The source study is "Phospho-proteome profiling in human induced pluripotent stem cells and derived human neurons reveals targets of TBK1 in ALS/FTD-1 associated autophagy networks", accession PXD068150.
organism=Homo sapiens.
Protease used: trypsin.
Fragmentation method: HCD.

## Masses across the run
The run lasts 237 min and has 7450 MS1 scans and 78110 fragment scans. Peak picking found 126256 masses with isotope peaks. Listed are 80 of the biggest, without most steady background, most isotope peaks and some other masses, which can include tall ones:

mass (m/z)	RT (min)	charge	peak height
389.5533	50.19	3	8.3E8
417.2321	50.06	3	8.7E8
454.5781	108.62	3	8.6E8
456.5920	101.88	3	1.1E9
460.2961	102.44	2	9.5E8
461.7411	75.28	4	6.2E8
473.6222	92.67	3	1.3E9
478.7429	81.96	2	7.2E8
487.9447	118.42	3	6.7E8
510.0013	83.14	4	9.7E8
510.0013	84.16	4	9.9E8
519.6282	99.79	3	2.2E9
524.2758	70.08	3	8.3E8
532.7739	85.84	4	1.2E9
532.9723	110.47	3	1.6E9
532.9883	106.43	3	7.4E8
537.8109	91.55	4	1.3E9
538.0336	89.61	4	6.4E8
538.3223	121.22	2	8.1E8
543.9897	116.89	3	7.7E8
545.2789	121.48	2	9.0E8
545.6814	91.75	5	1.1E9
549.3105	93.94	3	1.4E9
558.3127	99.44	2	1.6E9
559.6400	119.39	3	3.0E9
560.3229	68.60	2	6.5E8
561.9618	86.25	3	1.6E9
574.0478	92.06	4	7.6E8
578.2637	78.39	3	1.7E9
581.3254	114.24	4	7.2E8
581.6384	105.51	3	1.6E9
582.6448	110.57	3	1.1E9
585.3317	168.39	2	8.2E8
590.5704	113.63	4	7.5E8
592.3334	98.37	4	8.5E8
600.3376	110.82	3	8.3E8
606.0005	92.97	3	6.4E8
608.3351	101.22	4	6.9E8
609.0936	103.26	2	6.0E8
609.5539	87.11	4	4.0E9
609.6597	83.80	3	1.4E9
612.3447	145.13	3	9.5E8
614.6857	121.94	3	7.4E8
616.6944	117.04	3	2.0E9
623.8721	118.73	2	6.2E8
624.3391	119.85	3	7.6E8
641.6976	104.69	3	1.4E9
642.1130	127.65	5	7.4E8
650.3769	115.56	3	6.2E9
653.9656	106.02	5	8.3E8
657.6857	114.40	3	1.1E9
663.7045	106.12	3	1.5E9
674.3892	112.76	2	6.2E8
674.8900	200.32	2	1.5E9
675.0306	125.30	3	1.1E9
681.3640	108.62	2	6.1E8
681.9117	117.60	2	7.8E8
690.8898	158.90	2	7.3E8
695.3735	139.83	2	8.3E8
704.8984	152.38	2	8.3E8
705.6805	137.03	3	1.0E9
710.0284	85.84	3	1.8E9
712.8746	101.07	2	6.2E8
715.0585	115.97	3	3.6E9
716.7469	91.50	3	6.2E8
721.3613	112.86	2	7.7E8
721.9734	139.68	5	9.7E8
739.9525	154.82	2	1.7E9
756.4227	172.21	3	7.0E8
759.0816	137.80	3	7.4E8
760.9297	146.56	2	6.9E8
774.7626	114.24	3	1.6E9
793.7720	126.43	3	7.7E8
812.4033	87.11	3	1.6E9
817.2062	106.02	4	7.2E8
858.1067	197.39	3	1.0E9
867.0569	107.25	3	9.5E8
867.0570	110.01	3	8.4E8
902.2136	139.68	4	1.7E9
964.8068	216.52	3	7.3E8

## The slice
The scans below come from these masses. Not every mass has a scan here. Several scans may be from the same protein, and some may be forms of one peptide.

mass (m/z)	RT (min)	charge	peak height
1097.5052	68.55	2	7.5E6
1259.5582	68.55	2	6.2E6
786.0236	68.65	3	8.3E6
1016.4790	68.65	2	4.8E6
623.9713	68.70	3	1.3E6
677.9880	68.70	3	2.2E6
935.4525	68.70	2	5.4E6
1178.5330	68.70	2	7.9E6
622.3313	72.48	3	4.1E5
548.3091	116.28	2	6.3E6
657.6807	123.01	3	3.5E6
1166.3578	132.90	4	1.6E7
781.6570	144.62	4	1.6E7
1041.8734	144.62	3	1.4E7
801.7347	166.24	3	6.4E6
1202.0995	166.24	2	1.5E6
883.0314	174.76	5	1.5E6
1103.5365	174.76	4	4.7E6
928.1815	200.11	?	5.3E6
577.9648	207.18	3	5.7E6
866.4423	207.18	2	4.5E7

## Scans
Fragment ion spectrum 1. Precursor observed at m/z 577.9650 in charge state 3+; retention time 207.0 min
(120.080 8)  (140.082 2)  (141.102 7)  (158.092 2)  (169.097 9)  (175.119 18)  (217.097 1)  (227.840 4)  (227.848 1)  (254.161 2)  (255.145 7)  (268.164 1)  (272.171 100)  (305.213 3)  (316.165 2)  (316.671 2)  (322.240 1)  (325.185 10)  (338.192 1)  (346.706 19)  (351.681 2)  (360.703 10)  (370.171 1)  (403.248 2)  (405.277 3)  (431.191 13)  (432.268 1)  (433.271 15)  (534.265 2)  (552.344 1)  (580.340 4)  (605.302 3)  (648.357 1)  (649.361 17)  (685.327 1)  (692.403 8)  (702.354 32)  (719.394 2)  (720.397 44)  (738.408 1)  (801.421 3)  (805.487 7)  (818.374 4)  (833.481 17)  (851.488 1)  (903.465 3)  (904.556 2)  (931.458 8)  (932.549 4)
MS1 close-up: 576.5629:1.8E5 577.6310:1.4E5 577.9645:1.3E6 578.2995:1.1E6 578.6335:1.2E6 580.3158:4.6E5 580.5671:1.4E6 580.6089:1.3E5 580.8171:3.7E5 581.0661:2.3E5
Peptide: [+304.2071]-QFS[+79.9663]ALVPAFDPR
Assignment confidence: very high, 99%
From: E3 ubiquitin-protein ligase HECTD1 (HECTD1, Q9ULT8)
Matched peaks:
(120.080 8)(immonium F)  (140.082 2)(?)  (141.102 7)(int. PA-CO)  (158.092 2)(y1-NH3)  (169.097 9)(int. PA)  (175.119 18)(y1)  (217.097 1)(?)  (227.840 4)(?)  (227.848 1)(?)  (254.161 2)(y2-H2O)  (255.145 7)(y2-NH3)  (268.164 1)(int. VPA)  (272.171 100)(y2)  (305.213 3)(tag ion)  (316.165 2)(int. PAF)  (316.671 2)(?)  (322.240 1)(?)  (325.185 10)(?)  (338.192 1)(?)  (346.706 19)(?)  (351.681 2)(y6^2)  (360.703 10)(?)  (370.171 1)(y3-NH3)  (403.248 2)(?)  (405.277 3)(a1)  (431.191 13)(int. PAFD)  (432.268 1)(?)  (433.271 15)(b1)  (534.265 2)(y4)  (552.344 1)(a2)  (580.340 4)(b2)  (605.302 3)(y5)  (648.357 1)(?)  (649.361 17)(b3-H3PO4)  (685.327 1)(y6-NH3)  (692.403 8)(?)  (702.354 32)(y6)  (719.394 2)(?)  (720.397 44)(b4-H3PO4)  (738.408 1)(?)  (801.421 3)(y7)  (805.487 7)(?)  (818.374 4)(b4)  (833.481 17)(b5-H3PO4)  (851.488 1)(?)  (903.465 3)(a5)  (904.556 2)(?)  (931.458 8)(b5)  (932.549 4)(b6-H3PO4)

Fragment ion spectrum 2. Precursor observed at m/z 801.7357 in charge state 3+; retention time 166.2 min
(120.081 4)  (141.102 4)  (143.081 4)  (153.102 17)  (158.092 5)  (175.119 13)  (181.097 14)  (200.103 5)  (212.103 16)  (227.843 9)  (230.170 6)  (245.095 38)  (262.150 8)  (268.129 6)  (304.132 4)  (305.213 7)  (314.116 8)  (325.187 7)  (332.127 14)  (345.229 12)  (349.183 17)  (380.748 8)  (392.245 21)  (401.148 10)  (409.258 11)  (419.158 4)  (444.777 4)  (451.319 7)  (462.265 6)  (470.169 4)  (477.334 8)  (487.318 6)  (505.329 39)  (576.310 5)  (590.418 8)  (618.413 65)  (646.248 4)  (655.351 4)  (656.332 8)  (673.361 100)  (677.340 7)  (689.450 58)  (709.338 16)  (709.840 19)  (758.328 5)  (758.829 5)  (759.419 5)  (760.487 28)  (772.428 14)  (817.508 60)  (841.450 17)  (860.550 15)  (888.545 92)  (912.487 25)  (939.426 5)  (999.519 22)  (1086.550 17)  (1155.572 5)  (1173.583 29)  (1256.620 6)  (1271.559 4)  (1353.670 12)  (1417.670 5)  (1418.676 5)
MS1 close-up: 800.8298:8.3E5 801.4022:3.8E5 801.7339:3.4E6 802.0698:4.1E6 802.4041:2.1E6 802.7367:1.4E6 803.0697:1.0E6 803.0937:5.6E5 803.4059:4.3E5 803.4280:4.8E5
Peptide: [+304.2071]-SLLAAGAPM[+15.9949]SSSAS[+79.9663]VPNLSSR
Assignment confidence: high, 95%
From: E3 ubiquitin-protein ligase HECTD1 (HECTD1, Q9ULT8)
Matched peaks:
(120.081 4)(?)  (141.102 4)(?)  (143.081 4)(int. AA)  (153.102 17)(?)  (158.092 5)(y1-NH3)  (175.119 13)(y1)  (181.097 14)(?)  (200.103 5)(int. AAG)  (212.103 16)(int. PN)  (227.843 9)(?)  (230.170 6)(?)  (245.095 38)(int. PM[+15.9949])  (262.150 8)(y2)  (268.129 6)(?)  (304.132 4)(?)  (305.213 7)(tag ion)  (314.116 8)(int. PM[+15.9949]S-H2O)  (325.187 7)(int. PNL)  (332.127 14)(int. PM[+15.9949]S)  (345.229 12)(?)  (349.183 17)(y3)  (380.748 8)(?)  (392.245 21)(b1)  (401.148 10)(?)  (409.258 11)(?)  (419.158 4)(int. PM[+15.9949]SS)  (444.777 4)(?)  (451.319 7)(?)  (462.265 6)(y4)  (470.169 4)(?)  (477.334 8)(a2)  (487.318 6)(b2-H2O)  (505.329 39)(b2)  (576.310 5)(y5)  (590.418 8)(a3)  (618.413 65)(b3)  (646.248 4)(?)  (655.351 4)(y6-H2O)  (656.332 8)(y6-NH3)  (673.361 100)(y6)  (677.340 7)(?)  (689.450 58)(b4)  (709.338 16)(y14-H3PO4^2)  (709.840 19)(y14-H3PO4^2 13C)  (758.328 5)(y14^2)  (758.829 5)(y14^2 13C)  (759.419 5)(?)  (760.487 28)(b5)  (772.428 14)(y7)  (817.508 60)(b6)  (841.450 17)(y8-H3PO4)  (860.550 15)(a7)  (888.545 92)(b7)  (912.487 25)(y9-H3PO4)  (939.426 5)(y8)  (999.519 22)(y10-H3PO4)  (1086.550 17)(y11-H3PO4)  (1155.572 5)(?)  (1173.583 29)(y12-H3PO4)  (1256.620 6)(?)  (1271.559 4)(y12)  (1353.670 12)(?)  (1417.670 5)(y14-H3PO4)  (1418.676 5)(y14-H3PO4 13C)

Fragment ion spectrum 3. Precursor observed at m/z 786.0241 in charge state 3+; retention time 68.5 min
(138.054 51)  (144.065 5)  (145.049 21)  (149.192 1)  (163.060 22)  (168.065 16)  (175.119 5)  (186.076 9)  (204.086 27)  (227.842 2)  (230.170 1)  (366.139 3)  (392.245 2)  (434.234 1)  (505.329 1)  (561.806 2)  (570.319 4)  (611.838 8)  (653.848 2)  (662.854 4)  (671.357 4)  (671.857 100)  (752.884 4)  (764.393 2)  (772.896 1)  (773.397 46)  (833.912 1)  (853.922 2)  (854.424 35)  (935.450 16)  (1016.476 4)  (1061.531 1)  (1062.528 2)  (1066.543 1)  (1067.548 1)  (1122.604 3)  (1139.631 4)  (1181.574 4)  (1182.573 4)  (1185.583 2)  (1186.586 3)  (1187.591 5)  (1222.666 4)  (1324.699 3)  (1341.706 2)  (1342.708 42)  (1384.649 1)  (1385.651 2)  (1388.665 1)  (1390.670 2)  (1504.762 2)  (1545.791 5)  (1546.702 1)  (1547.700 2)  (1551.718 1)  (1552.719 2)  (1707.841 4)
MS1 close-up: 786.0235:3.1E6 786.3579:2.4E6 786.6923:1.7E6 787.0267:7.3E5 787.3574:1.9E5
Peptide: [+304.2071]-SLSN[+1216.4229]STAR
Assignment confidence: high, 90%
From: Serpin H1 (SERPINH1, P50454)
Matched peaks:
(138.054 51)(HexNAc fragment)  (144.065 5)(HexNAc fragment)  (145.049 21)(?)  (149.192 1)(?)  (163.060 22)(?)  (168.065 16)(HexNAc-2H2O)  (175.119 5)(y1)  (186.076 9)(HexNAc-H2O)  (204.086 27)(HexNAc)  (227.842 2)(?)  (230.170 1)(?)  (366.139 3)(HexHexNAc)  (392.245 2)(b1)  (434.234 1)(y4)  (505.329 1)(b2)  (561.806 2)(?)  (570.319 4)(Y0^2)  (611.838 8)(?)  (653.848 2)(?)  (662.854 4)(?)  (671.357 4)(?)  (671.857 100)(Y1^2)  (752.884 4)(?)  (764.393 2)(?)  (772.896 1)(?)  (773.397 46)(Y2^2)  (833.912 1)(?)  (853.922 2)(?)  (854.424 35)(Y3^2)  (935.450 16)(Y4^2)  (1016.476 4)(Y5^2)  (1061.531 1)(?)  (1062.528 2)(?)  (1066.543 1)(?)  (1067.548 1)(?)  (1122.604 3)(?)  (1139.631 4)(Y0)  (1181.574 4)(?)  (1182.573 4)(?)  (1185.583 2)(?)  (1186.586 3)(?)  (1187.591 5)(?)  (1222.666 4)(?)  (1324.699 3)(?)  (1341.706 2)(?)  (1342.708 42)(Y1)  (1384.649 1)(?)  (1385.651 2)(?)  (1388.665 1)(?)  (1390.670 2)(?)  (1504.762 2)(?)  (1545.791 5)(Y2)  (1546.702 1)(?)  (1547.700 2)(?)  (1551.718 1)(?)  (1552.719 2)(?)  (1707.841 4)(Y3)

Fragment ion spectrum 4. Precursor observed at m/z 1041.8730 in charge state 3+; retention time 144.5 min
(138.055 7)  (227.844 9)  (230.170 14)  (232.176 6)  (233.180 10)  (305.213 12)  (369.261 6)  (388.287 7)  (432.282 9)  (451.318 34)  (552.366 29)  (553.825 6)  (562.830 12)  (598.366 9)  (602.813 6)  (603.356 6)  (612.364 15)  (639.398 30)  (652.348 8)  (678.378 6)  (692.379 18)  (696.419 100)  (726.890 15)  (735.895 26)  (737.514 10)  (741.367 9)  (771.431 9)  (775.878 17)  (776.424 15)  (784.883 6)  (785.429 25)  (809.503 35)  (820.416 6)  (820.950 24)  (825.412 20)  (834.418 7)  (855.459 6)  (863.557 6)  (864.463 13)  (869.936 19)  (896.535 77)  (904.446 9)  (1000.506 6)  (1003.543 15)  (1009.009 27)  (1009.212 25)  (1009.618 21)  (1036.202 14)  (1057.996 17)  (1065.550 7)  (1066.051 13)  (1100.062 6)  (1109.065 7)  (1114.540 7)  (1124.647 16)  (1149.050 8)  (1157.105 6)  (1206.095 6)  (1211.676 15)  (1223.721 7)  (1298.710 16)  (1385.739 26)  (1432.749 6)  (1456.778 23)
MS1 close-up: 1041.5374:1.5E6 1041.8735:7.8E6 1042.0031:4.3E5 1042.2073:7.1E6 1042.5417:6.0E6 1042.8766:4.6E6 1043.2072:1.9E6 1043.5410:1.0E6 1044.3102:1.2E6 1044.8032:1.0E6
Peptide: [+304.2071]-K[+304.2071]GS[+79.9663]SSSVC[+57.0215]SVASSSDISLGSTK[+304.2071]
Assignment confidence: high, 85%
Other contenders: something unlisted - very low, 15%
From: E3 ubiquitin-protein ligase HECTD1 (HECTD1, Q9ULT8)
Matched peaks:
(138.055 7)(?)  (227.844 9)(?)  (230.170 14)(?)  (232.176 6)(?)  (233.180 10)(?)  (305.213 12)(tag ion)  (369.261 6)(b1^2)  (388.287 7)(?)  (432.282 9)(b3-H3PO4^2)  (451.318 34)(y1)  (552.366 29)(y2)  (553.825 6)(y8-H2O^2)  (562.830 12)(y8^2)  (598.366 9)(?)  (602.813 6)(b6-H2O^2)  (603.356 6)(?)  (612.364 15)(b7-H3PO4^2)  (639.398 30)(y3)  (652.348 8)(b7-H2O^2)  (678.378 6)(?)  (692.379 18)(b8-H3PO4^2)  (696.419 100)(y4)  (726.890 15)(?)  (735.895 26)(b9-H3PO4^2)  (737.514 10)(b1)  (741.367 9)(b8^2)  (771.431 9)(?)  (775.878 17)(b9-H2O^2)  (776.424 15)(?)  (784.883 6)(b9^2)  (785.429 25)(b10-H3PO4^2)  (809.503 35)(y5)  (820.416 6)(?)  (820.950 24)(b11-H3PO4^2)  (825.412 20)(b10-H2O^2)  (834.418 7)(b10^2)  (855.459 6)(?)  (863.557 6)(b3-H3PO4)  (864.463 13)(b12-H3PO4^2)  (869.936 19)(b11^2)  (896.535 77)(y6)  (904.446 9)(b12-H2O^2)  (1000.506 6)(?)  (1003.543 15)(?)  (1009.009 27)(b15-H3PO4^2)  (1009.212 25)(precursor-H3PO4^3)  (1009.618 21)(y7)  (1036.202 14)(precursor-NH3^3)  (1057.996 17)(b15^2)  (1065.550 7)(b16-H3PO4^2)  (1066.051 13)(b16-H3PO4^2 13C)  (1100.062 6)(?)  (1109.065 7)(b17-H3PO4^2)  (1114.540 7)(b16^2)  (1124.647 16)(y8)  (1149.050 8)(b17-H2O^2)  (1157.105 6)(?)  (1206.095 6)(?)  (1211.676 15)(y9)  (1223.721 7)(b7-H3PO4)  (1298.710 16)(y10)  (1385.739 26)(y11)  (1432.749 6)(?)  (1456.778 23)(y12)

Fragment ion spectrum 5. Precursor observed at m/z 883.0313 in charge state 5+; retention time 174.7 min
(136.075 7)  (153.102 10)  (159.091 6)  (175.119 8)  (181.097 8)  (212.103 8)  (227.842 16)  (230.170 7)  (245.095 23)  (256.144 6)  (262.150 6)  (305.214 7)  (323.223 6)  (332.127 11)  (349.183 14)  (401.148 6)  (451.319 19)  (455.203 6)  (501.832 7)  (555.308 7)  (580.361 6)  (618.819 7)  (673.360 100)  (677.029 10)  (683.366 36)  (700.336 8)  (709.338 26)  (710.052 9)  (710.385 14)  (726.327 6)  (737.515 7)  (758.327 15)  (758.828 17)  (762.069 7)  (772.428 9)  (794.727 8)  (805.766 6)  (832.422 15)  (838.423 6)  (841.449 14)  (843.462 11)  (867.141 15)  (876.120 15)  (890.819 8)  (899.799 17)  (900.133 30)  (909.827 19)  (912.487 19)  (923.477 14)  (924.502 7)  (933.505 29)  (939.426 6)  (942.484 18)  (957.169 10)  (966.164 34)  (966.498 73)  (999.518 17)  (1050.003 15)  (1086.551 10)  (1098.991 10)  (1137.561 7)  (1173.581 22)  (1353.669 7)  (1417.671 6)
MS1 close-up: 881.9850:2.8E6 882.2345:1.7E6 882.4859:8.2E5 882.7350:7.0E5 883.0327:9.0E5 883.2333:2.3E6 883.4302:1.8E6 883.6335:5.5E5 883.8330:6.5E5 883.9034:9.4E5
Peptide: [+304.2071]-EAAS[+79.9663]QRPLSSSASNRLSVSSLLAAGAPM[+15.9949]SSSAS[+79.9663]VPNLSSR
Assignment confidence: very low, 20%
Other contenders: [+304.2071]-EAASQRPLS[+79.9663]SSASNRLSVSSLLAAGAPM[+15.9949]SSSAS[+79.9663]VPNLSSR - very low, 10%; [+304.2071]-EAASQRPLSSSASNRLSVSS[+79.9663]LLAAGAPM[+15.9949]SSSAS[+79.9663]VPNLSSR - very low, 10%; [+304.2071]-EAASQRPLSSSASNRLS[+79.9663]VSSLLAAGAPM[+15.9949]SSSAS[+79.9663]VPNLSSR - very low, 10%; something unlisted - low, 50%
The site of the modification is ambiguous.
From: E3 ubiquitin-protein ligase HECTD1 (HECTD1, Q9ULT8), if the peptide is right
Matched peaks, taking the likeliest candidate:
(136.075 7)(?)  (153.102 10)(?)  (159.091 6)(?)  (175.119 8)(y1)  (181.097 8)(?)  (212.103 8)(int. PN)  (227.842 16)(?)  (230.170 7)(?)  (245.095 23)(int. PM[+15.9949])  (256.144 6)(?)  (262.150 6)(y2)  (305.214 7)(tag ion)  (323.223 6)(?)  (332.127 11)(int. PM[+15.9949]S)  (349.183 14)(y3)  (401.148 6)(?)  (451.319 19)(?)  (455.203 6)(?)  (501.832 7)(?)  (555.308 7)(?)  (580.361 6)(?)  (618.819 7)(?)  (673.360 100)(y6)  (677.029 10)(?)  (683.366 36)(?)  (700.336 8)(?)  (709.338 26)(y14-H3PO4^2)  (710.052 9)(?)  (710.385 14)(?)  (726.327 6)(y14-CH4SO^2)  (737.515 7)(?)  (758.327 15)(y14^2)  (758.828 17)(y14^2 13C)  (762.069 7)(?)  (772.428 9)(y7)  (794.727 8)(?)  (805.766 6)(?)  (832.422 15)(?)  (838.423 6)(b21^3)  (841.449 14)(y8-H3PO4)  (843.462 11)(?)  (867.141 15)(?)  (876.120 15)(b22^3)  (890.819 8)(?)  (899.799 17)(b23^3)  (900.133 30)(b23^3 13C)  (909.827 19)(?)  (912.487 19)(y9-H3PO4)  (923.477 14)(b24^3)  (924.502 7)(?)  (933.505 29)(?)  (939.426 6)(y8)  (942.484 18)(b25^3)  (957.169 10)(?)  (966.164 34)(b26^3)  (966.498 73)(b26^3 13C)  (999.518 17)(y10-H3PO4)  (1050.003 15)(?)  (1086.551 10)(y11-H3PO4)  (1098.991 10)(?)  (1137.561 7)(y24-H3PO4^2)  (1173.581 22)(y12-H3PO4)  (1353.669 7)(?)  (1417.671 6)(y14-H3PO4)

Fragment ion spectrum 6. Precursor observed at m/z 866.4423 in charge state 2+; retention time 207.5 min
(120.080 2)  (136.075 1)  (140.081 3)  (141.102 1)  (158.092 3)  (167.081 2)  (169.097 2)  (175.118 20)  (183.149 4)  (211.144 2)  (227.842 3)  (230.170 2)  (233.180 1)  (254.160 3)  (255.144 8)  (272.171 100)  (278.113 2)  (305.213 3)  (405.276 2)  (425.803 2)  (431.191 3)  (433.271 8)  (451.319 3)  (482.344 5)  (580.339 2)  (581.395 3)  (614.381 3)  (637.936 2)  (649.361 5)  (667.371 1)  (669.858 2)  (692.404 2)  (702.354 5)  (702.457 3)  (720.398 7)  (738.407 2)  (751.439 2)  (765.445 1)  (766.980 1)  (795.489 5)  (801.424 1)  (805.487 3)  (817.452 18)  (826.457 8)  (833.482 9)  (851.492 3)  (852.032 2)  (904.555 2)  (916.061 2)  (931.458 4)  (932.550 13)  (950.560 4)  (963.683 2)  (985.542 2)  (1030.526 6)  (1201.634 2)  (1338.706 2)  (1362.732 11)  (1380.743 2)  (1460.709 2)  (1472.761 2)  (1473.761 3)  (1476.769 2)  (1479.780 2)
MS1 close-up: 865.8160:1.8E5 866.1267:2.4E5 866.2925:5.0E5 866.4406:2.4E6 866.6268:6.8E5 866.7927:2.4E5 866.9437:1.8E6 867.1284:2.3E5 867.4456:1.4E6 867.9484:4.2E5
The same neutral mass as scan 1, at another charge. Shared peaks include scan 1's b1, b2, b5, y1, y2, y6 and y7.
Peptide: [+304.2071]-QFS[+79.9663]ALVPAFDPR
Assignment confidence: very high, 99%
From: E3 ubiquitin-protein ligase HECTD1 (HECTD1, Q9ULT8)
Matched peaks:
(120.080 2)(immonium F)  (136.075 1)(?)  (140.081 3)(?)  (141.102 1)(int. PA-CO)  (158.092 3)(y1-NH3)  (167.081 2)(?)  (169.097 2)(int. PA)  (175.118 20)(y1)  (183.149 4)(?)  (211.144 2)(?)  (227.842 3)(?)  (230.170 2)(?)  (233.180 1)(?)  (254.160 3)(y2-H2O)  (255.144 8)(y2-NH3)  (272.171 100)(y2)  (278.113 2)(?)  (305.213 3)(tag ion)  (405.276 2)(a1)  (425.803 2)(?)  (431.191 3)(int. PAFD)  (433.271 8)(b1)  (451.319 3)(?)  (482.344 5)(?)  (580.339 2)(b2)  (581.395 3)(?)  (614.381 3)(?)  (637.936 2)(?)  (649.361 5)(b3-H3PO4)  (667.371 1)(?)  (669.858 2)(?)  (692.404 2)(?)  (702.354 5)(y6)  (702.457 3)(?)  (720.398 7)(b4-H3PO4)  (738.407 2)(?)  (751.439 2)(?)  (765.445 1)(?)  (766.980 1)(?)  (795.489 5)(?)  (801.424 1)(y7)  (805.487 3)(?)  (817.452 18)(precursor-H3PO4^2)  (826.457 8)(?)  (833.482 9)(b5-H3PO4)  (851.492 3)(?)  (852.032 2)(?)  (904.555 2)(?)  (916.061 2)(?)  (931.458 4)(b5)  (932.550 13)(b6-H3PO4)  (950.560 4)(?)  (963.683 2)(?)  (985.542 2)(y9)  (1030.526 6)(b6)  (1201.634 2)(y11-H3PO4)  (1338.706 2)(?)  (1362.732 11)(b10-H3PO4)  (1380.743 2)(?)  (1460.709 2)(b10)  (1472.761 2)(?)  (1473.761 3)(?)  (1476.769 2)(?)  (1479.780 2)(?)

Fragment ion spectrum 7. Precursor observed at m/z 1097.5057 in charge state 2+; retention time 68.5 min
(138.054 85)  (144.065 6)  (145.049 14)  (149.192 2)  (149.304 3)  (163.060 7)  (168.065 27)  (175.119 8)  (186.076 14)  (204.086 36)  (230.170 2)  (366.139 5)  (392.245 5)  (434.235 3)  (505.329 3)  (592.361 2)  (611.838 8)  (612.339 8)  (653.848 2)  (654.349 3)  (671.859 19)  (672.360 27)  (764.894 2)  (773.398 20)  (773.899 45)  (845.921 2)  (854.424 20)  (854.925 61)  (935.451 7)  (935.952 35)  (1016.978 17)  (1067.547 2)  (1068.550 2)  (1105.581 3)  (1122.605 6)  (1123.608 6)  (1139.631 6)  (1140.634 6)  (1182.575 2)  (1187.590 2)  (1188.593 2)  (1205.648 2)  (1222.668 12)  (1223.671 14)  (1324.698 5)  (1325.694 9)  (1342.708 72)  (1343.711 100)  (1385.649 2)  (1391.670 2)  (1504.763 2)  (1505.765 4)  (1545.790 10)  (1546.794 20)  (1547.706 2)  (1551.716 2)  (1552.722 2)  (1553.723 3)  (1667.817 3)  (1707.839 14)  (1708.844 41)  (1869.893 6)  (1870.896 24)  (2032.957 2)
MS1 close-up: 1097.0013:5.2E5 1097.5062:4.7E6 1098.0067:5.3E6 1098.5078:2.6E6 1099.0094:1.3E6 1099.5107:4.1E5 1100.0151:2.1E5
Peptide: [+304.2071]-SLSN[+1054.3700]STAR
Assignment confidence: high, 90%
From: Serpin H1 (SERPINH1, P50454)
Matched peaks:
(138.054 85)(HexNAc fragment)  (144.065 6)(HexNAc fragment)  (145.049 14)(?)  (149.192 2)(?)  (149.304 3)(?)  (163.060 7)(?)  (168.065 27)(HexNAc-2H2O)  (175.119 8)(y1)  (186.076 14)(HexNAc-H2O)  (204.086 36)(HexNAc)  (230.170 2)(?)  (366.139 5)(HexHexNAc)  (392.245 5)(b1)  (434.235 3)(y4)  (505.329 3)(b2)  (592.361 2)(b3)  (611.838 8)(?)  (612.339 8)(?)  (653.848 2)(?)  (654.349 3)(?)  (671.859 19)(Y1^2)  (672.360 27)(Y1^2 13C)  (764.894 2)(?)  (773.398 20)(Y2^2)  (773.899 45)(?)  (845.921 2)(?)  (854.424 20)(Y3^2)  (854.925 61)(?)  (935.451 7)(Y4^2)  (935.952 35)(?)  (1016.978 17)(?)  (1067.547 2)(?)  (1068.550 2)(?)  (1105.581 3)(?)  (1122.605 6)(?)  (1123.608 6)(?)  (1139.631 6)(Y0)  (1140.634 6)(Y0 13C)  (1182.575 2)(?)  (1187.590 2)(?)  (1188.593 2)(?)  (1205.648 2)(?)  (1222.668 12)(?)  (1223.671 14)(?)  (1324.698 5)(?)  (1325.694 9)(?)  (1342.708 72)(Y1)  (1343.711 100)(Y1 13C)  (1385.649 2)(?)  (1391.670 2)(?)  (1504.763 2)(?)  (1505.765 4)(?)  (1545.790 10)(Y2)  (1546.794 20)(?)  (1547.706 2)(?)  (1551.716 2)(?)  (1552.722 2)(?)  (1553.723 3)(?)  (1667.817 3)(?)  (1707.839 14)(Y3)  (1708.844 41)(?)  (1869.893 6)(Y4)  (1870.896 24)(?)  (2032.957 2)(?)

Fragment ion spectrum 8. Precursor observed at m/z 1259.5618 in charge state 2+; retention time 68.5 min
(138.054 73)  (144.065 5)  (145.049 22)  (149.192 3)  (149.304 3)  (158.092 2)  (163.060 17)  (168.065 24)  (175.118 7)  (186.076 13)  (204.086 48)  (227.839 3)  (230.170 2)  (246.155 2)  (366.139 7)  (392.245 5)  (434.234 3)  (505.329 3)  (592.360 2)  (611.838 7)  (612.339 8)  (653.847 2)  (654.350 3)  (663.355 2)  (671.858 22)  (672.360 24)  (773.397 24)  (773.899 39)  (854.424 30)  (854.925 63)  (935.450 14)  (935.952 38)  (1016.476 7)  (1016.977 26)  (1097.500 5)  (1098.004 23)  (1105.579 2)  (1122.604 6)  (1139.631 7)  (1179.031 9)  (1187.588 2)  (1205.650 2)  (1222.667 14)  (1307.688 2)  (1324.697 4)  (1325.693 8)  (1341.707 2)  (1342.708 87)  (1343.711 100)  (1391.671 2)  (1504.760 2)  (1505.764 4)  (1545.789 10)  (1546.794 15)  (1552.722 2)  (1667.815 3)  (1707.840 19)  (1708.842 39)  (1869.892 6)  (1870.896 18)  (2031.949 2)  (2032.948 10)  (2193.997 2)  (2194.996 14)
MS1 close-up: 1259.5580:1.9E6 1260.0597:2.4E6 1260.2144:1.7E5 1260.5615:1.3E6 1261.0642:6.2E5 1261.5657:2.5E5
Peptide: [+304.2071]-SLSN[+1378.4757]STAR
Assignment confidence: high, 90%
From: Serpin H1 (SERPINH1, P50454)
Matched peaks:
(138.054 73)(HexNAc fragment)  (144.065 5)(HexNAc fragment)  (145.049 22)(?)  (149.192 3)(?)  (149.304 3)(?)  (158.092 2)(y1-NH3)  (163.060 17)(?)  (168.065 24)(HexNAc-2H2O)  (175.118 7)(y1)  (186.076 13)(HexNAc-H2O)  (204.086 48)(HexNAc)  (227.839 3)(?)  (230.170 2)(?)  (246.155 2)(y2)  (366.139 7)(HexHexNAc)  (392.245 5)(b1)  (434.234 3)(y4)  (505.329 3)(b2)  (592.360 2)(b3)  (611.838 7)(?)  (612.339 8)(?)  (653.847 2)(?)  (654.350 3)(?)  (663.355 2)(?)  (671.858 22)(Y1^2)  (672.360 24)(Y1^2 13C)  (773.397 24)(Y2^2)  (773.899 39)(Y2^2 13C)  (854.424 30)(Y3^2)  (854.925 63)(?)  (935.450 14)(Y4^2)  (935.952 38)(?)  (1016.476 7)(Y5^2)  (1016.977 26)(?)  (1097.500 5)(?)  (1098.004 23)(?)  (1105.579 2)(?)  (1122.604 6)(?)  (1139.631 7)(Y0)  (1179.031 9)(?)  (1187.588 2)(?)  (1205.650 2)(?)  (1222.667 14)(?)  (1307.688 2)(?)  (1324.697 4)(?)  (1325.693 8)(?)  (1341.707 2)(?)  (1342.708 87)(Y1)  (1343.711 100)(Y1 13C)  (1391.671 2)(?)  (1504.760 2)(?)  (1505.764 4)(?)  (1545.789 10)(Y2)  (1546.794 15)(Y2 13C)  (1552.722 2)(?)  (1667.815 3)(?)  (1707.840 19)(Y3)  (1708.842 39)(Y3 13C)  (1869.892 6)(Y4)  (1870.896 18)(?)  (2031.949 2)(Y5)  (2032.948 10)(?)  (2193.997 2)(?)  (2194.996 14)(?)

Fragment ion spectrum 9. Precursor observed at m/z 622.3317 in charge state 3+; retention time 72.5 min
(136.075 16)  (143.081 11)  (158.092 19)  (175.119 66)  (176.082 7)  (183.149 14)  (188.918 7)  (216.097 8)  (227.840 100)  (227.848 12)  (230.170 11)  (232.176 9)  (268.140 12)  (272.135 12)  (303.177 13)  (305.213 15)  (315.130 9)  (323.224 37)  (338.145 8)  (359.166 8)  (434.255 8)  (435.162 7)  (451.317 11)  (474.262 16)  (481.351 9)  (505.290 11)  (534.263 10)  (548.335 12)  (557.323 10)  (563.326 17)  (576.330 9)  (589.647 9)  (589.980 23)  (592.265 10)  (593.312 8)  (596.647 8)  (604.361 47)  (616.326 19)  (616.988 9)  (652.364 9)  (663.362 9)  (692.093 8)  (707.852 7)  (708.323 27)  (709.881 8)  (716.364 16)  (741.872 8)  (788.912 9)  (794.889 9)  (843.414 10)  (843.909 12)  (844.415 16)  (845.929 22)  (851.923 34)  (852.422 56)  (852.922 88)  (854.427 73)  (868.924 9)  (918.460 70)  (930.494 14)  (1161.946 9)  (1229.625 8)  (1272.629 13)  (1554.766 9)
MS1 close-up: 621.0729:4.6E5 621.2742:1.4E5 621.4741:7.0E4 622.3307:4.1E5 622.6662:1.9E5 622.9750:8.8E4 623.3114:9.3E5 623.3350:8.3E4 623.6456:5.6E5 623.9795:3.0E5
Peptide: [+304.2071]-EAASQRPLSSSASNR
Assignment confidence: very high, 99%
From: E3 ubiquitin-protein ligase HECTD1 (HECTD1, Q9ULT8)
Matched peaks:
(136.075 16)(?)  (143.081 11)(?)  (158.092 19)(y1-NH3)  (175.119 66)(y1)  (176.082 7)(?)  (183.149 14)(?)  (188.918 7)(?)  (216.097 8)(?)  (227.840 100)(?)  (227.848 12)(?)  (230.170 11)(?)  (232.176 9)(?)  (268.140 12)(?)  (272.135 12)(y2-NH3)  (303.177 13)(?)  (305.213 15)(tag ion)  (315.130 9)(?)  (323.224 37)(?)  (338.145 8)(?)  (359.166 8)(y3-NH3)  (434.255 8)(b1)  (435.162 7)(?)  (451.317 11)(?)  (474.262 16)(b6^2)  (481.351 9)(?)  (505.290 11)(b2)  (534.263 10)(y5)  (548.335 12)(a3)  (557.323 10)(?)  (563.326 17)(?)  (576.330 9)(b3)  (589.647 9)(?)  (589.980 23)(?)  (592.265 10)(?)  (593.312 8)(?)  (596.647 8)(?)  (604.361 47)(?)  (616.326 19)(precursor-H2O^3)  (616.988 9)(?)  (652.364 9)(?)  (663.362 9)(b4)  (692.093 8)(?)  (707.852 7)(y14-NH3^2)  (708.323 27)(y7)  (709.881 8)(b11^2)  (716.364 16)(y14^2)  (741.872 8)(?)  (788.912 9)(b13^2)  (794.889 9)(?)  (843.414 10)(?)  (843.909 12)(?)  (844.415 16)(?)  (845.929 22)(b14^2)  (851.923 34)(?)  (852.422 56)(?)  (852.922 88)(?)  (854.427 73)(?)  (868.924 9)(?)  (918.460 70)(y9)  (930.494 14)(b6-NH3)  (1161.946 9)(?)  (1229.625 8)(?)  (1272.629 13)(y12-NH3)  (1554.766 9)(?)

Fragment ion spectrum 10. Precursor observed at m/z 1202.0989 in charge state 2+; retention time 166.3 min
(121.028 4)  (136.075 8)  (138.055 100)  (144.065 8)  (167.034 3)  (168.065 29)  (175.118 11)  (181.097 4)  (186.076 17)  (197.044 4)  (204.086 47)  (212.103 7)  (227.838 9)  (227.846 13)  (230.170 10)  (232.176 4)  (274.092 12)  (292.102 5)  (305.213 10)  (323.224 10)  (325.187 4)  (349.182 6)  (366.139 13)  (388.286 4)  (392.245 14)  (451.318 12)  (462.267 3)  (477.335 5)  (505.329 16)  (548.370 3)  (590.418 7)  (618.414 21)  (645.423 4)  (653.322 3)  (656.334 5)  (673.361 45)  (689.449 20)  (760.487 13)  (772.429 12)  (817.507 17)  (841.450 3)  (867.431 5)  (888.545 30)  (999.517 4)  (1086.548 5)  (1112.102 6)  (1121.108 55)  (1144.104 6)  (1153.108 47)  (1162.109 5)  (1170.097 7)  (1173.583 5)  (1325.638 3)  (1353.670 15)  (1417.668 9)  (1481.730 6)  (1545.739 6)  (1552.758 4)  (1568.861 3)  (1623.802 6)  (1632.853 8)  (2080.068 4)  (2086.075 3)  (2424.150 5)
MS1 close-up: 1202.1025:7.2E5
The same neutral mass as scan 2, at another charge and at about the same time. The peaks in common include scan 2's b5, b6, b7, y1, y3, y4, y6 and y7.
Peptide: [+304.2071]-SLLAAGAPM[+15.9949]SSSAS[+79.9663]VPNLSSR
Assignment confidence: moderate, 80%
Other contenders: [+304.2071]-SLLAAGAPM[+15.9949]SSS[+79.9663]ASVPNLSSR - very low, 15%
The site of the modification is ambiguous.
From: E3 ubiquitin-protein ligase HECTD1 (HECTD1, Q9ULT8)
Matched peaks, taking the likeliest candidate:
(121.028 4)(?)  (136.075 8)(?)  (138.055 100)(?)  (144.065 8)(?)  (167.034 3)(?)  (168.065 29)(?)  (175.118 11)(y1)  (181.097 4)(?)  (186.076 17)(?)  (197.044 4)(?)  (204.086 47)(?)  (212.103 7)(?)  (227.838 9)(?)  (227.846 13)(?)  (230.170 10)(?)  (232.176 4)(?)  (274.092 12)(?)  (292.102 5)(?)  (305.213 10)(tag ion)  (323.224 10)(?)  (325.187 4)(int. PNL)  (349.182 6)(y3)  (366.139 13)(?)  (388.286 4)(?)  (392.245 14)(b1)  (451.318 12)(?)  (462.267 3)(y4)  (477.335 5)(a2)  (505.329 16)(b2)  (548.370 3)(?)  (590.418 7)(a3)  (618.414 21)(b3)  (645.423 4)(?)  (653.322 3)(?)  (656.334 5)(y6-NH3)  (673.361 45)(y6)  (689.449 20)(b4)  (760.487 13)(b5)  (772.429 12)(y7)  (817.507 17)(b6)  (841.450 3)(y8-H3PO4)  (867.431 5)(?)  (888.545 30)(b7)  (999.517 4)(y10-H3PO4)  (1086.548 5)(y11-H3PO4)  (1112.102 6)(?)  (1121.108 55)(?)  (1144.104 6)(?)  (1153.108 47)(precursor-H3PO4^2)  (1162.109 5)(?)  (1170.097 7)(precursor-CH4SO^2)  (1173.583 5)(y12-H3PO4)  (1325.638 3)(?)  (1353.670 15)(?)  (1417.668 9)(y14-H3PO4)  (1481.730 6)(?)  (1545.739 6)(y16-H3PO4)  (1552.758 4)(?)  (1568.861 3)(?)  (1623.802 6)(?)  (1632.853 8)(b15-H3PO4)  (2080.068 4)(?)  (2086.075 3)(?)  (2424.150 5)(?)

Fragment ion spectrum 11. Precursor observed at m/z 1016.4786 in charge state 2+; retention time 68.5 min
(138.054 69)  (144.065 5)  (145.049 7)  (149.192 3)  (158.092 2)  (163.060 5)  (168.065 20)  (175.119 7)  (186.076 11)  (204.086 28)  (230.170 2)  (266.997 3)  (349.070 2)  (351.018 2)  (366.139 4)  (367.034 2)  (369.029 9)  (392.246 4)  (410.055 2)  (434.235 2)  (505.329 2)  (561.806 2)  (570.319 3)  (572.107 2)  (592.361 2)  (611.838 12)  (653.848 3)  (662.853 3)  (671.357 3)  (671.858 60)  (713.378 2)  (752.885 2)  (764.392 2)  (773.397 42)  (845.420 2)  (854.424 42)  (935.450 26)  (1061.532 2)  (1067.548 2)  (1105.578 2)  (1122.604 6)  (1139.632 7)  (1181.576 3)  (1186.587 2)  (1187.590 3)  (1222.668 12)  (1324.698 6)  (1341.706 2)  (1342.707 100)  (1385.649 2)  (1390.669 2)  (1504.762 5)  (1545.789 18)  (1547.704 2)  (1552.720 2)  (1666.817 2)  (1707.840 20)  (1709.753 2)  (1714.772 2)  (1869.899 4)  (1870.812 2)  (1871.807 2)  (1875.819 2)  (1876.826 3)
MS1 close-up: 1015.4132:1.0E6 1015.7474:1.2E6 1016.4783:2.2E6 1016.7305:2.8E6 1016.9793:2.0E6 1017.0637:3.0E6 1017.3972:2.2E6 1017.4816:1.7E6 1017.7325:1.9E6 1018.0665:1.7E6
Peptide: [+304.2071]-SLSN[+892.3172]STAR
Assignment confidence: high, 90%
From: Serpin H1 (SERPINH1, P50454)
Matched peaks:
(138.054 69)(HexNAc fragment)  (144.065 5)(HexNAc fragment)  (145.049 7)(?)  (149.192 3)(?)  (158.092 2)(y1-NH3)  (163.060 5)(?)  (168.065 20)(HexNAc-2H2O)  (175.119 7)(y1)  (186.076 11)(HexNAc-H2O)  (204.086 28)(HexNAc)  (230.170 2)(?)  (266.997 3)(?)  (349.070 2)(?)  (351.018 2)(?)  (366.139 4)(HexHexNAc)  (367.034 2)(?)  (369.029 9)(?)  (392.246 4)(b1)  (410.055 2)(?)  (434.235 2)(y4)  (505.329 2)(b2)  (561.806 2)(?)  (570.319 3)(Y0^2)  (572.107 2)(?)  (592.361 2)(b3)  (611.838 12)(?)  (653.848 3)(?)  (662.853 3)(?)  (671.357 3)(?)  (671.858 60)(Y1^2)  (713.378 2)(?)  (752.885 2)(?)  (764.392 2)(?)  (773.397 42)(Y2^2)  (845.420 2)(?)  (854.424 42)(Y3^2)  (935.450 26)(Y4^2)  (1061.532 2)(?)  (1067.548 2)(?)  (1105.578 2)(?)  (1122.604 6)(?)  (1139.632 7)(Y0)  (1181.576 3)(?)  (1186.587 2)(?)  (1187.590 3)(?)  (1222.668 12)(?)  (1324.698 6)(?)  (1341.706 2)(?)  (1342.707 100)(Y1)  (1385.649 2)(?)  (1390.669 2)(?)  (1504.762 5)(?)  (1545.789 18)(Y2)  (1547.704 2)(?)  (1552.720 2)(?)  (1666.817 2)(?)  (1707.840 20)(Y3)  (1709.753 2)(?)  (1714.772 2)(?)  (1869.899 4)(Y4)  (1870.812 2)(?)  (1871.807 2)(?)  (1875.819 2)(?)  (1876.826 3)(?)

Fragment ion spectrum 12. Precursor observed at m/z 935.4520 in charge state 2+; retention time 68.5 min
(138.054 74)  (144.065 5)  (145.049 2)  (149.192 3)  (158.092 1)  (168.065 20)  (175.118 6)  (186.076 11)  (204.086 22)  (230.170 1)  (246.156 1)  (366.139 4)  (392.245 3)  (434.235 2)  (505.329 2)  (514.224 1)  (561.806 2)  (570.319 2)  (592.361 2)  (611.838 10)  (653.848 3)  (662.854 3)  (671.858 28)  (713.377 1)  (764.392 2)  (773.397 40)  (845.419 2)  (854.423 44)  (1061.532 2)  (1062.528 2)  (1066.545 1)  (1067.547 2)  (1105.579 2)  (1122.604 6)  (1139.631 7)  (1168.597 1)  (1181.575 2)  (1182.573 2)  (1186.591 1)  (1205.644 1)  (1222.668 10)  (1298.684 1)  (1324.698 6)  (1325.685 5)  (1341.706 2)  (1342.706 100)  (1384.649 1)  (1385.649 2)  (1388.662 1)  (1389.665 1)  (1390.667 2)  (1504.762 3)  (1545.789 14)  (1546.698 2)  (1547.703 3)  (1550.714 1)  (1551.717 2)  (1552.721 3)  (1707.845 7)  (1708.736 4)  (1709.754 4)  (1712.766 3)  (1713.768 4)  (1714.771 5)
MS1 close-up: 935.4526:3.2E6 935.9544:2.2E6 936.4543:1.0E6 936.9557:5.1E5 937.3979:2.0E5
Peptide: [+304.2071]-SLSN[+730.2644]STAR
Assignment confidence: high, 90%
From: Serpin H1 (SERPINH1, P50454)
Matched peaks:
(138.054 74)(HexNAc fragment)  (144.065 5)(HexNAc fragment)  (145.049 2)(?)  (149.192 3)(?)  (158.092 1)(y1-NH3)  (168.065 20)(HexNAc-2H2O)  (175.118 6)(y1)  (186.076 11)(HexNAc-H2O)  (204.086 22)(HexNAc)  (230.170 1)(?)  (246.156 1)(y2)  (366.139 4)(HexHexNAc)  (392.245 3)(b1)  (434.235 2)(y4)  (505.329 2)(b2)  (514.224 1)(?)  (561.806 2)(?)  (570.319 2)(Y0^2)  (592.361 2)(b3)  (611.838 10)(?)  (653.848 3)(?)  (662.854 3)(?)  (671.858 28)(Y1^2)  (713.377 1)(?)  (764.392 2)(?)  (773.397 40)(Y2^2)  (845.419 2)(?)  (854.423 44)(Y3^2)  (1061.532 2)(?)  (1062.528 2)(?)  (1066.545 1)(?)  (1067.547 2)(?)  (1105.579 2)(?)  (1122.604 6)(?)  (1139.631 7)(Y0)  (1168.597 1)(?)  (1181.575 2)(?)  (1182.573 2)(?)  (1186.591 1)(?)  (1205.644 1)(?)  (1222.668 10)(?)  (1298.684 1)(?)  (1324.698 6)(?)  (1325.685 5)(?)  (1341.706 2)(?)  (1342.706 100)(Y1)  (1384.649 1)(?)  (1385.649 2)(?)  (1388.662 1)(?)  (1389.665 1)(?)  (1390.667 2)(?)  (1504.762 3)(?)  (1545.789 14)(Y2)  (1546.698 2)(?)  (1547.703 3)(?)  (1550.714 1)(?)  (1551.717 2)(?)  (1552.721 3)(?)  (1707.845 7)(Y3)  (1708.736 4)(?)  (1709.754 4)(?)  (1712.766 3)(?)  (1713.768 4)(?)  (1714.771 5)(?)

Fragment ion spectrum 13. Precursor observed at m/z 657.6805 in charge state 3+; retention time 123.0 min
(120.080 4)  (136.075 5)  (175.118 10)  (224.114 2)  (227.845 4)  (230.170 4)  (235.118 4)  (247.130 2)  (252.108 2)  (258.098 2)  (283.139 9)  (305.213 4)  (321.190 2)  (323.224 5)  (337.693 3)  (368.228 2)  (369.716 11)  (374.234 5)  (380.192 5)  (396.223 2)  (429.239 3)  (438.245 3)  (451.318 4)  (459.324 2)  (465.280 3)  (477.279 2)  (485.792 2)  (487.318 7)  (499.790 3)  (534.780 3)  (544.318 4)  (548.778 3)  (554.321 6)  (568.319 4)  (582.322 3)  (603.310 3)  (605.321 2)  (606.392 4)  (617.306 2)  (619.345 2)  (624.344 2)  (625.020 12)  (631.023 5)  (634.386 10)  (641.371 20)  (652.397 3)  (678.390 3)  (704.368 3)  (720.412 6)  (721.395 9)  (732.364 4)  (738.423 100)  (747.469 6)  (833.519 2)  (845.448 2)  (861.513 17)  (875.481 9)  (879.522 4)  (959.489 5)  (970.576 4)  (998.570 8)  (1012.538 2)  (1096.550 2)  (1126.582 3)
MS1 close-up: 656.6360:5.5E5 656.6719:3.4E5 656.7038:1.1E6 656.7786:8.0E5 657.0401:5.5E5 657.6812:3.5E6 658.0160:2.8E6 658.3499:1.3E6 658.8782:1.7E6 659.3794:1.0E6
Peptide: [+304.2071]-S[+79.9663]LFINHHPPGQIAR
Assignment confidence: very high, 99%
From: Cyclin-Y (CCNY, Q8ND76)
Matched peaks:
(120.080 4)(immonium F)  (136.075 5)(?)  (175.118 10)(y1)  (224.114 2)(int. NH-CO)  (227.845 4)(?)  (230.170 4)(?)  (235.118 4)(int. HP)  (247.130 2)(?)  (252.108 2)(int. NH)  (258.098 2)(?)  (283.139 9)(int. PGQ)  (305.213 4)(tag ion)  (321.190 2)(y6^2)  (323.224 5)(?)  (337.693 3)(?)  (368.228 2)(?)  (369.716 11)(y7^2)  (374.234 5)(?)  (380.192 5)(int. PPGQ)  (396.223 2)(int. PGQI)  (429.239 3)(?)  (438.245 3)(y8^2)  (451.318 4)(?)  (459.324 2)(?)  (465.280 3)(?)  (477.279 2)(?)  (485.792 2)(?)  (487.318 7)(b2-H3PO4)  (499.790 3)(b6-H3PO4^2)  (534.780 3)(?)  (544.318 4)(y5)  (548.778 3)(b6^2)  (554.321 6)(?)  (568.319 4)(b7-H3PO4^2)  (582.322 3)(?)  (603.310 3)(?)  (605.321 2)(?)  (606.392 4)(?)  (617.306 2)(b7^2)  (619.345 2)(?)  (624.344 2)(y6-NH3)  (625.020 12)(precursor-H3PO4^3)  (631.023 5)(?)  (634.386 10)(b3-H3PO4)  (641.371 20)(y6)  (652.397 3)(?)  (678.390 3)(?)  (704.368 3)(a3)  (720.412 6)(?)  (721.395 9)(y7-NH3)  (732.364 4)(b3)  (738.423 100)(y7)  (747.469 6)(b4-H3PO4)  (833.519 2)(?)  (845.448 2)(b4)  (861.513 17)(b5-H3PO4)  (875.481 9)(y8)  (879.522 4)(?)  (959.489 5)(b5)  (970.576 4)(?)  (998.570 8)(b6-H3PO4)  (1012.538 2)(y9)  (1096.550 2)(b6)  (1126.582 3)(y10)

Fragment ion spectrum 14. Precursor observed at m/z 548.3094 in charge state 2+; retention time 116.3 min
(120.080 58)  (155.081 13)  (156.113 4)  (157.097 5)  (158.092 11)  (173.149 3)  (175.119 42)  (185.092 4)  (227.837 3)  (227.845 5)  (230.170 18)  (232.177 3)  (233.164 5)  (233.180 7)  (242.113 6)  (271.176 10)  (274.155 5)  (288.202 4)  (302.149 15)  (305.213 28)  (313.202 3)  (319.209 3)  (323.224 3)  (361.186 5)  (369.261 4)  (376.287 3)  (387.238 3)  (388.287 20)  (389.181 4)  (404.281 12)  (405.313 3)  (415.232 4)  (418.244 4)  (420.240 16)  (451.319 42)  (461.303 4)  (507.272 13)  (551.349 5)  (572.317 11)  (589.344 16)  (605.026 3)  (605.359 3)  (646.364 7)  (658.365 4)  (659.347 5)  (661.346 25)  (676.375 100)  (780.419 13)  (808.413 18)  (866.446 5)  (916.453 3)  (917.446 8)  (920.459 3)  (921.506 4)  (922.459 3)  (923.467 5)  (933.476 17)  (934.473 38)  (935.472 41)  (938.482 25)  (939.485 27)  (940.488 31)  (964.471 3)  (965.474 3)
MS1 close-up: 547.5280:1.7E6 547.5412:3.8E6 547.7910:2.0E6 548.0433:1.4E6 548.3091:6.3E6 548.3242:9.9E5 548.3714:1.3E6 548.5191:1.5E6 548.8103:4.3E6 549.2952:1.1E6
Peptide: [+304.2071]-DSPGFLR
Assignment confidence: very high, 99%
From: E3 ubiquitin-protein ligase HECTD1 (HECTD1, Q9ULT8)
Matched peaks:
(120.080 58)(immonium F)  (155.081 13)(int. PG)  (156.113 4)(?)  (157.097 5)(int. SP-CO)  (158.092 11)(y1-NH3)  (173.149 3)(?)  (175.119 42)(y1)  (185.092 4)(int. SP)  (227.837 3)(?)  (227.845 5)(?)  (230.170 18)(?)  (232.177 3)(?)  (233.164 5)(?)  (233.180 7)(?)  (242.113 6)(int. SPG)  (271.176 10)(y2-NH3)  (274.155 5)(?)  (288.202 4)(y2)  (302.149 15)(int. PGF)  (305.213 28)(tag ion)  (313.202 3)(?)  (319.209 3)(?)  (323.224 3)(?)  (361.186 5)(?)  (369.261 4)(?)  (376.287 3)(?)  (387.238 3)(?)  (388.287 20)(?)  (389.181 4)(int. SPGF)  (404.281 12)(?)  (405.313 3)(?)  (415.232 4)(int. PGFL)  (418.244 4)(y3-NH3)  (420.240 16)(b1)  (451.319 42)(?)  (461.303 4)(?)  (507.272 13)(b2)  (551.349 5)(?)  (572.317 11)(y5-NH3)  (589.344 16)(y5)  (605.026 3)(?)  (605.359 3)(?)  (646.364 7)(?)  (658.365 4)(y6-H2O)  (659.347 5)(y6-NH3)  (661.346 25)(b4)  (676.375 100)(y6)  (780.419 13)(a5)  (808.413 18)(b5)  (866.446 5)(?)  (916.453 3)(?)  (917.446 8)(?)  (920.459 3)(?)  (921.506 4)(b6)  (922.459 3)(?)  (923.467 5)(?)  (933.476 17)(?)  (934.473 38)(?)  (935.472 41)(?)  (938.482 25)(?)  (939.485 27)(?)  (940.488 31)(?)  (964.471 3)(?)  (965.474 3)(?)

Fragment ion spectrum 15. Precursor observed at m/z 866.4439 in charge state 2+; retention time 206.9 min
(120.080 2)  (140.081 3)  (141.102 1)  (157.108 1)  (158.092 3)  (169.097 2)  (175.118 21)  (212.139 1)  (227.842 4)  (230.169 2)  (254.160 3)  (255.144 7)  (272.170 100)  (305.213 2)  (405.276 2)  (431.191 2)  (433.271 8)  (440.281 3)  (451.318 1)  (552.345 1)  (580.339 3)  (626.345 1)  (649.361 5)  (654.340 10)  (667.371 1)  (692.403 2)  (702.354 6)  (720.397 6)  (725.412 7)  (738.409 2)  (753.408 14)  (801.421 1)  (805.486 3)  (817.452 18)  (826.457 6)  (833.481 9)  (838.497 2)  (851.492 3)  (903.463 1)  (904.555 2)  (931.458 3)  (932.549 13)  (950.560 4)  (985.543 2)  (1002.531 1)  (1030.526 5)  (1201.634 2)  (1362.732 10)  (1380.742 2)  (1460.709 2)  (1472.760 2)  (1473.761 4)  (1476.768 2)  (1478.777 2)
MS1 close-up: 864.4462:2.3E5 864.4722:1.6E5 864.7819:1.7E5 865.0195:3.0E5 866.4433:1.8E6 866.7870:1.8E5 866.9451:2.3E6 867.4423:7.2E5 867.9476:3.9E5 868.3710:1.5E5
The same neutral mass as scan 1, in a different charge state and at about the same time. The peaks in common include scan 1's b1, b2, b5, y1, y2, y6 and y7.
Peptide: [+304.2071]-QFS[+79.9663]ALVPAFDPR
Assignment confidence: very high, 99%
From: E3 ubiquitin-protein ligase HECTD1 (HECTD1, Q9ULT8)
Matched peaks:
(120.080 2)(immonium F)  (140.081 3)(?)  (141.102 1)(int. PA-CO)  (157.108 1)(y1-H2O)  (158.092 3)(y1-NH3)  (169.097 2)(int. PA)  (175.118 21)(y1)  (212.139 1)(?)  (227.842 4)(?)  (230.169 2)(?)  (254.160 3)(y2-H2O)  (255.144 7)(y2-NH3)  (272.170 100)(y2)  (305.213 2)(tag ion)  (405.276 2)(a1)  (431.191 2)(int. PAFD)  (433.271 8)(b1)  (440.281 3)(?)  (451.318 1)(?)  (552.345 1)(a2)  (580.339 3)(b2)  (626.345 1)(?)  (649.361 5)(b3-H3PO4)  (654.340 10)(?)  (667.371 1)(?)  (692.403 2)(?)  (702.354 6)(y6)  (720.397 6)(b4-H3PO4)  (725.412 7)(?)  (738.409 2)(?)  (753.408 14)(?)  (801.421 1)(y7)  (805.486 3)(?)  (817.452 18)(precursor-H3PO4^2)  (826.457 6)(?)  (833.481 9)(b5-H3PO4)  (838.497 2)(?)  (851.492 3)(?)  (903.463 1)(a5)  (904.555 2)(?)  (931.458 3)(b5)  (932.549 13)(b6-H3PO4)  (950.560 4)(?)  (985.543 2)(y9)  (1002.531 1)(a6)  (1030.526 5)(b6)  (1201.634 2)(y11-H3PO4)  (1362.732 10)(b10-H3PO4)  (1380.742 2)(?)  (1460.709 2)(b10)  (1472.760 2)(?)  (1473.761 4)(?)  (1476.768 2)(?)  (1478.777 2)(?)

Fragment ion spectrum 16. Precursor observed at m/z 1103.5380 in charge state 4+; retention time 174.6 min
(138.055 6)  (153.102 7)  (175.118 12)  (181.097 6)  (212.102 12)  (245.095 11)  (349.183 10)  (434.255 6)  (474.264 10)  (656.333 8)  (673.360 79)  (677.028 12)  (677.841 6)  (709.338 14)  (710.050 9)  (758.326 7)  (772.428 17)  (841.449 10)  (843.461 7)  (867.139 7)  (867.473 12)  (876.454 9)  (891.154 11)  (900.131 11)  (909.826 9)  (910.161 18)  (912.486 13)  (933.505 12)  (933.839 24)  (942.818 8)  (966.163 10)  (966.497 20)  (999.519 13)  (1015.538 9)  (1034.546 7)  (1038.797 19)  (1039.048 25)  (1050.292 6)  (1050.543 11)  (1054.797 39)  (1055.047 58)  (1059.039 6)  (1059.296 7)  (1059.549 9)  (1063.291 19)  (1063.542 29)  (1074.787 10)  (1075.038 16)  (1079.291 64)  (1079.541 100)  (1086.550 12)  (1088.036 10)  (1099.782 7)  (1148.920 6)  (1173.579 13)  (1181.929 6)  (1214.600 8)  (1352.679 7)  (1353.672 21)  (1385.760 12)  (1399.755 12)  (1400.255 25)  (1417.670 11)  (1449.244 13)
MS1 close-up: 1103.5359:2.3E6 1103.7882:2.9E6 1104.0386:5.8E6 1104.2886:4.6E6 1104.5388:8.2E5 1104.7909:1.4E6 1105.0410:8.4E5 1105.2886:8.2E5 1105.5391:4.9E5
Peptide: [+304.2071]-EAASQRPLS[+79.9663]SSASNRLSVSSLLAAGAPM[+15.9949]SSSAS[+79.9663]VPNLSSR
Assignment confidence: very low, 15%
Other contenders: [+304.2071]-EAASQRPLSSSASNRLSVSS[+79.9663]LLAAGAPM[+15.9949]SSSAS[+79.9663]VPNLSSR - very low, 15%; [+304.2071]-EAASQRPLSSSASNRLS[+79.9663]VSSLLAAGAPM[+15.9949]SSSAS[+79.9663]VPNLSSR - very low, 15%; [+304.2071]-EAASQRPLSSSASNRLSVS[+79.9663]SLLAAGAPM[+15.9949]SSSAS[+79.9663]VPNLSSR - very low, 10%; something unlisted - low, 45%
The site of the modification is ambiguous.
From: E3 ubiquitin-protein ligase HECTD1 (HECTD1, Q9ULT8), if the peptide is right
Matched peaks, taking the likeliest candidate:
(138.055 6)(?)  (153.102 7)(?)  (175.118 12)(y1)  (181.097 6)(?)  (212.102 12)(?)  (245.095 11)(?)  (349.183 10)(y3)  (434.255 6)(b1)  (474.264 10)(b6^2)  (656.333 8)(y6-NH3)  (673.360 79)(y6)  (677.028 12)(?)  (677.841 6)(?)  (709.338 14)(y14-H3PO4^2)  (710.050 9)(?)  (758.326 7)(y14^2)  (772.428 17)(y7)  (841.449 10)(y8-H3PO4)  (843.461 7)(?)  (867.139 7)(?)  (867.473 12)(?)  (876.454 9)(?)  (891.154 11)(?)  (900.131 11)(?)  (909.826 9)(?)  (910.161 18)(?)  (912.486 13)(y9-H3PO4)  (933.505 12)(?)  (933.839 24)(?)  (942.818 8)(?)  (966.163 10)(b26^3)  (966.497 20)(b26^3 13C)  (999.519 13)(y10-H3PO4)  (1015.538 9)(?)  (1034.546 7)(?)  (1038.797 19)(?)  (1039.048 25)(?)  (1050.292 6)(?)  (1050.543 11)(?)  (1054.797 39)(?)  (1055.047 58)(?)  (1059.039 6)(?)  (1059.296 7)(?)  (1059.549 9)(?)  (1063.291 19)(?)  (1063.542 29)(?)  (1074.787 10)(?)  (1075.038 16)(?)  (1079.291 64)(?)  (1079.541 100)(?)  (1086.550 12)(y11-H3PO4)  (1088.036 10)(?)  (1099.782 7)(?)  (1148.920 6)(?)  (1173.579 13)(y12-H3PO4)  (1181.929 6)(?)  (1214.600 8)(?)  (1352.679 7)(?)  (1353.672 21)(?)  (1385.760 12)(?)  (1399.755 12)(b26-H3PO4^2)  (1400.255 25)(b26-H3PO4^2 13C)  (1417.670 11)(y14-H3PO4)  (1449.244 13)(?)

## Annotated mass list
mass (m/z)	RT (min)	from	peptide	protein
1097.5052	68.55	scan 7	[+304.2071]-SLSN[+1054.3700]STAR	SERPINH1
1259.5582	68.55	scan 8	[+304.2071]-SLSN[+1378.4757]STAR	SERPINH1
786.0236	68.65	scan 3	[+304.2071]-SLSN[+1216.4229]STAR	SERPINH1
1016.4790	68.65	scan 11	[+304.2071]-SLSN[+892.3172]STAR	SERPINH1
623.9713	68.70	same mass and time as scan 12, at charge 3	[+304.2071]-SLSN[+730.2644]STAR	SERPINH1
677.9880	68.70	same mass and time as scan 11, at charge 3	[+304.2071]-SLSN[+892.3172]STAR	SERPINH1
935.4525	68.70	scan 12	[+304.2071]-SLSN[+730.2644]STAR	SERPINH1
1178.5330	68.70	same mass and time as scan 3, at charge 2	[+304.2071]-SLSN[+1216.4229]STAR	SERPINH1
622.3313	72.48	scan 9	[+304.2071]-EAASQRPLSSSASNR	HECTD1
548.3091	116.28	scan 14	[+304.2071]-DSPGFLR	HECTD1
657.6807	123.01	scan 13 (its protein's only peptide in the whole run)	[+304.2071]-S[+79.9663]LFINHHPPGQIAR	CCNY (rests on one peptide)
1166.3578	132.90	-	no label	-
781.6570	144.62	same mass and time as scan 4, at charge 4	[+304.2071]-K[+304.2071]GS[+79.9663]SSSVC[+57.0215]SVASSSDISLGSTK[+304.2071]	HECTD1
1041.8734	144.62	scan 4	[+304.2071]-K[+304.2071]GS[+79.9663]SSSVC[+57.0215]SVASSSDISLGSTK[+304.2071]	HECTD1
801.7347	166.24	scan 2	[+304.2071]-SLLAAGAPM[+15.9949]SSSAS[+79.9663]VPNLSSR	HECTD1
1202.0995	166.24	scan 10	[+304.2071]-SLLAAGAPM[+15.9949]SSSAS[+79.9663]VPNLSSR (site uncertain)	HECTD1
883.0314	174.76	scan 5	[+304.2071]-EAAS[+79.9663]QRPLSSSASNRLSVSSLLAAGAPM[+15.9949]SSSAS[+79.9663]VPNLSSR (only a guess)	HECTD1, if the peptide is right
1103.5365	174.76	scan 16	[+304.2071]-EAASQRPLS[+79.9663]SSASNRLSVSSLLAAGAPM[+15.9949]SSSAS[+79.9663]VPNLSSR (only a guess)	HECTD1, if the peptide is right
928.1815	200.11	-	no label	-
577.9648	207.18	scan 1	[+304.2071]-QFS[+79.9663]ALVPAFDPR	HECTD1
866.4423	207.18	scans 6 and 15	[+304.2071]-QFS[+79.9663]ALVPAFDPR	HECTD1

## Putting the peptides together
- Scans 1, 2, 4, 6, 9, 10, 14 and 15: 5 peptides of E3 ubiquitin-protein ligase HECTD1 (HECTD1, Q9ULT8). These scans cover residues 1382-1403, 1501-1515, 1520-1540, 1770-1781 and 2516-2522 of its 2610 residues. Scans 5 and 16 may belong here too.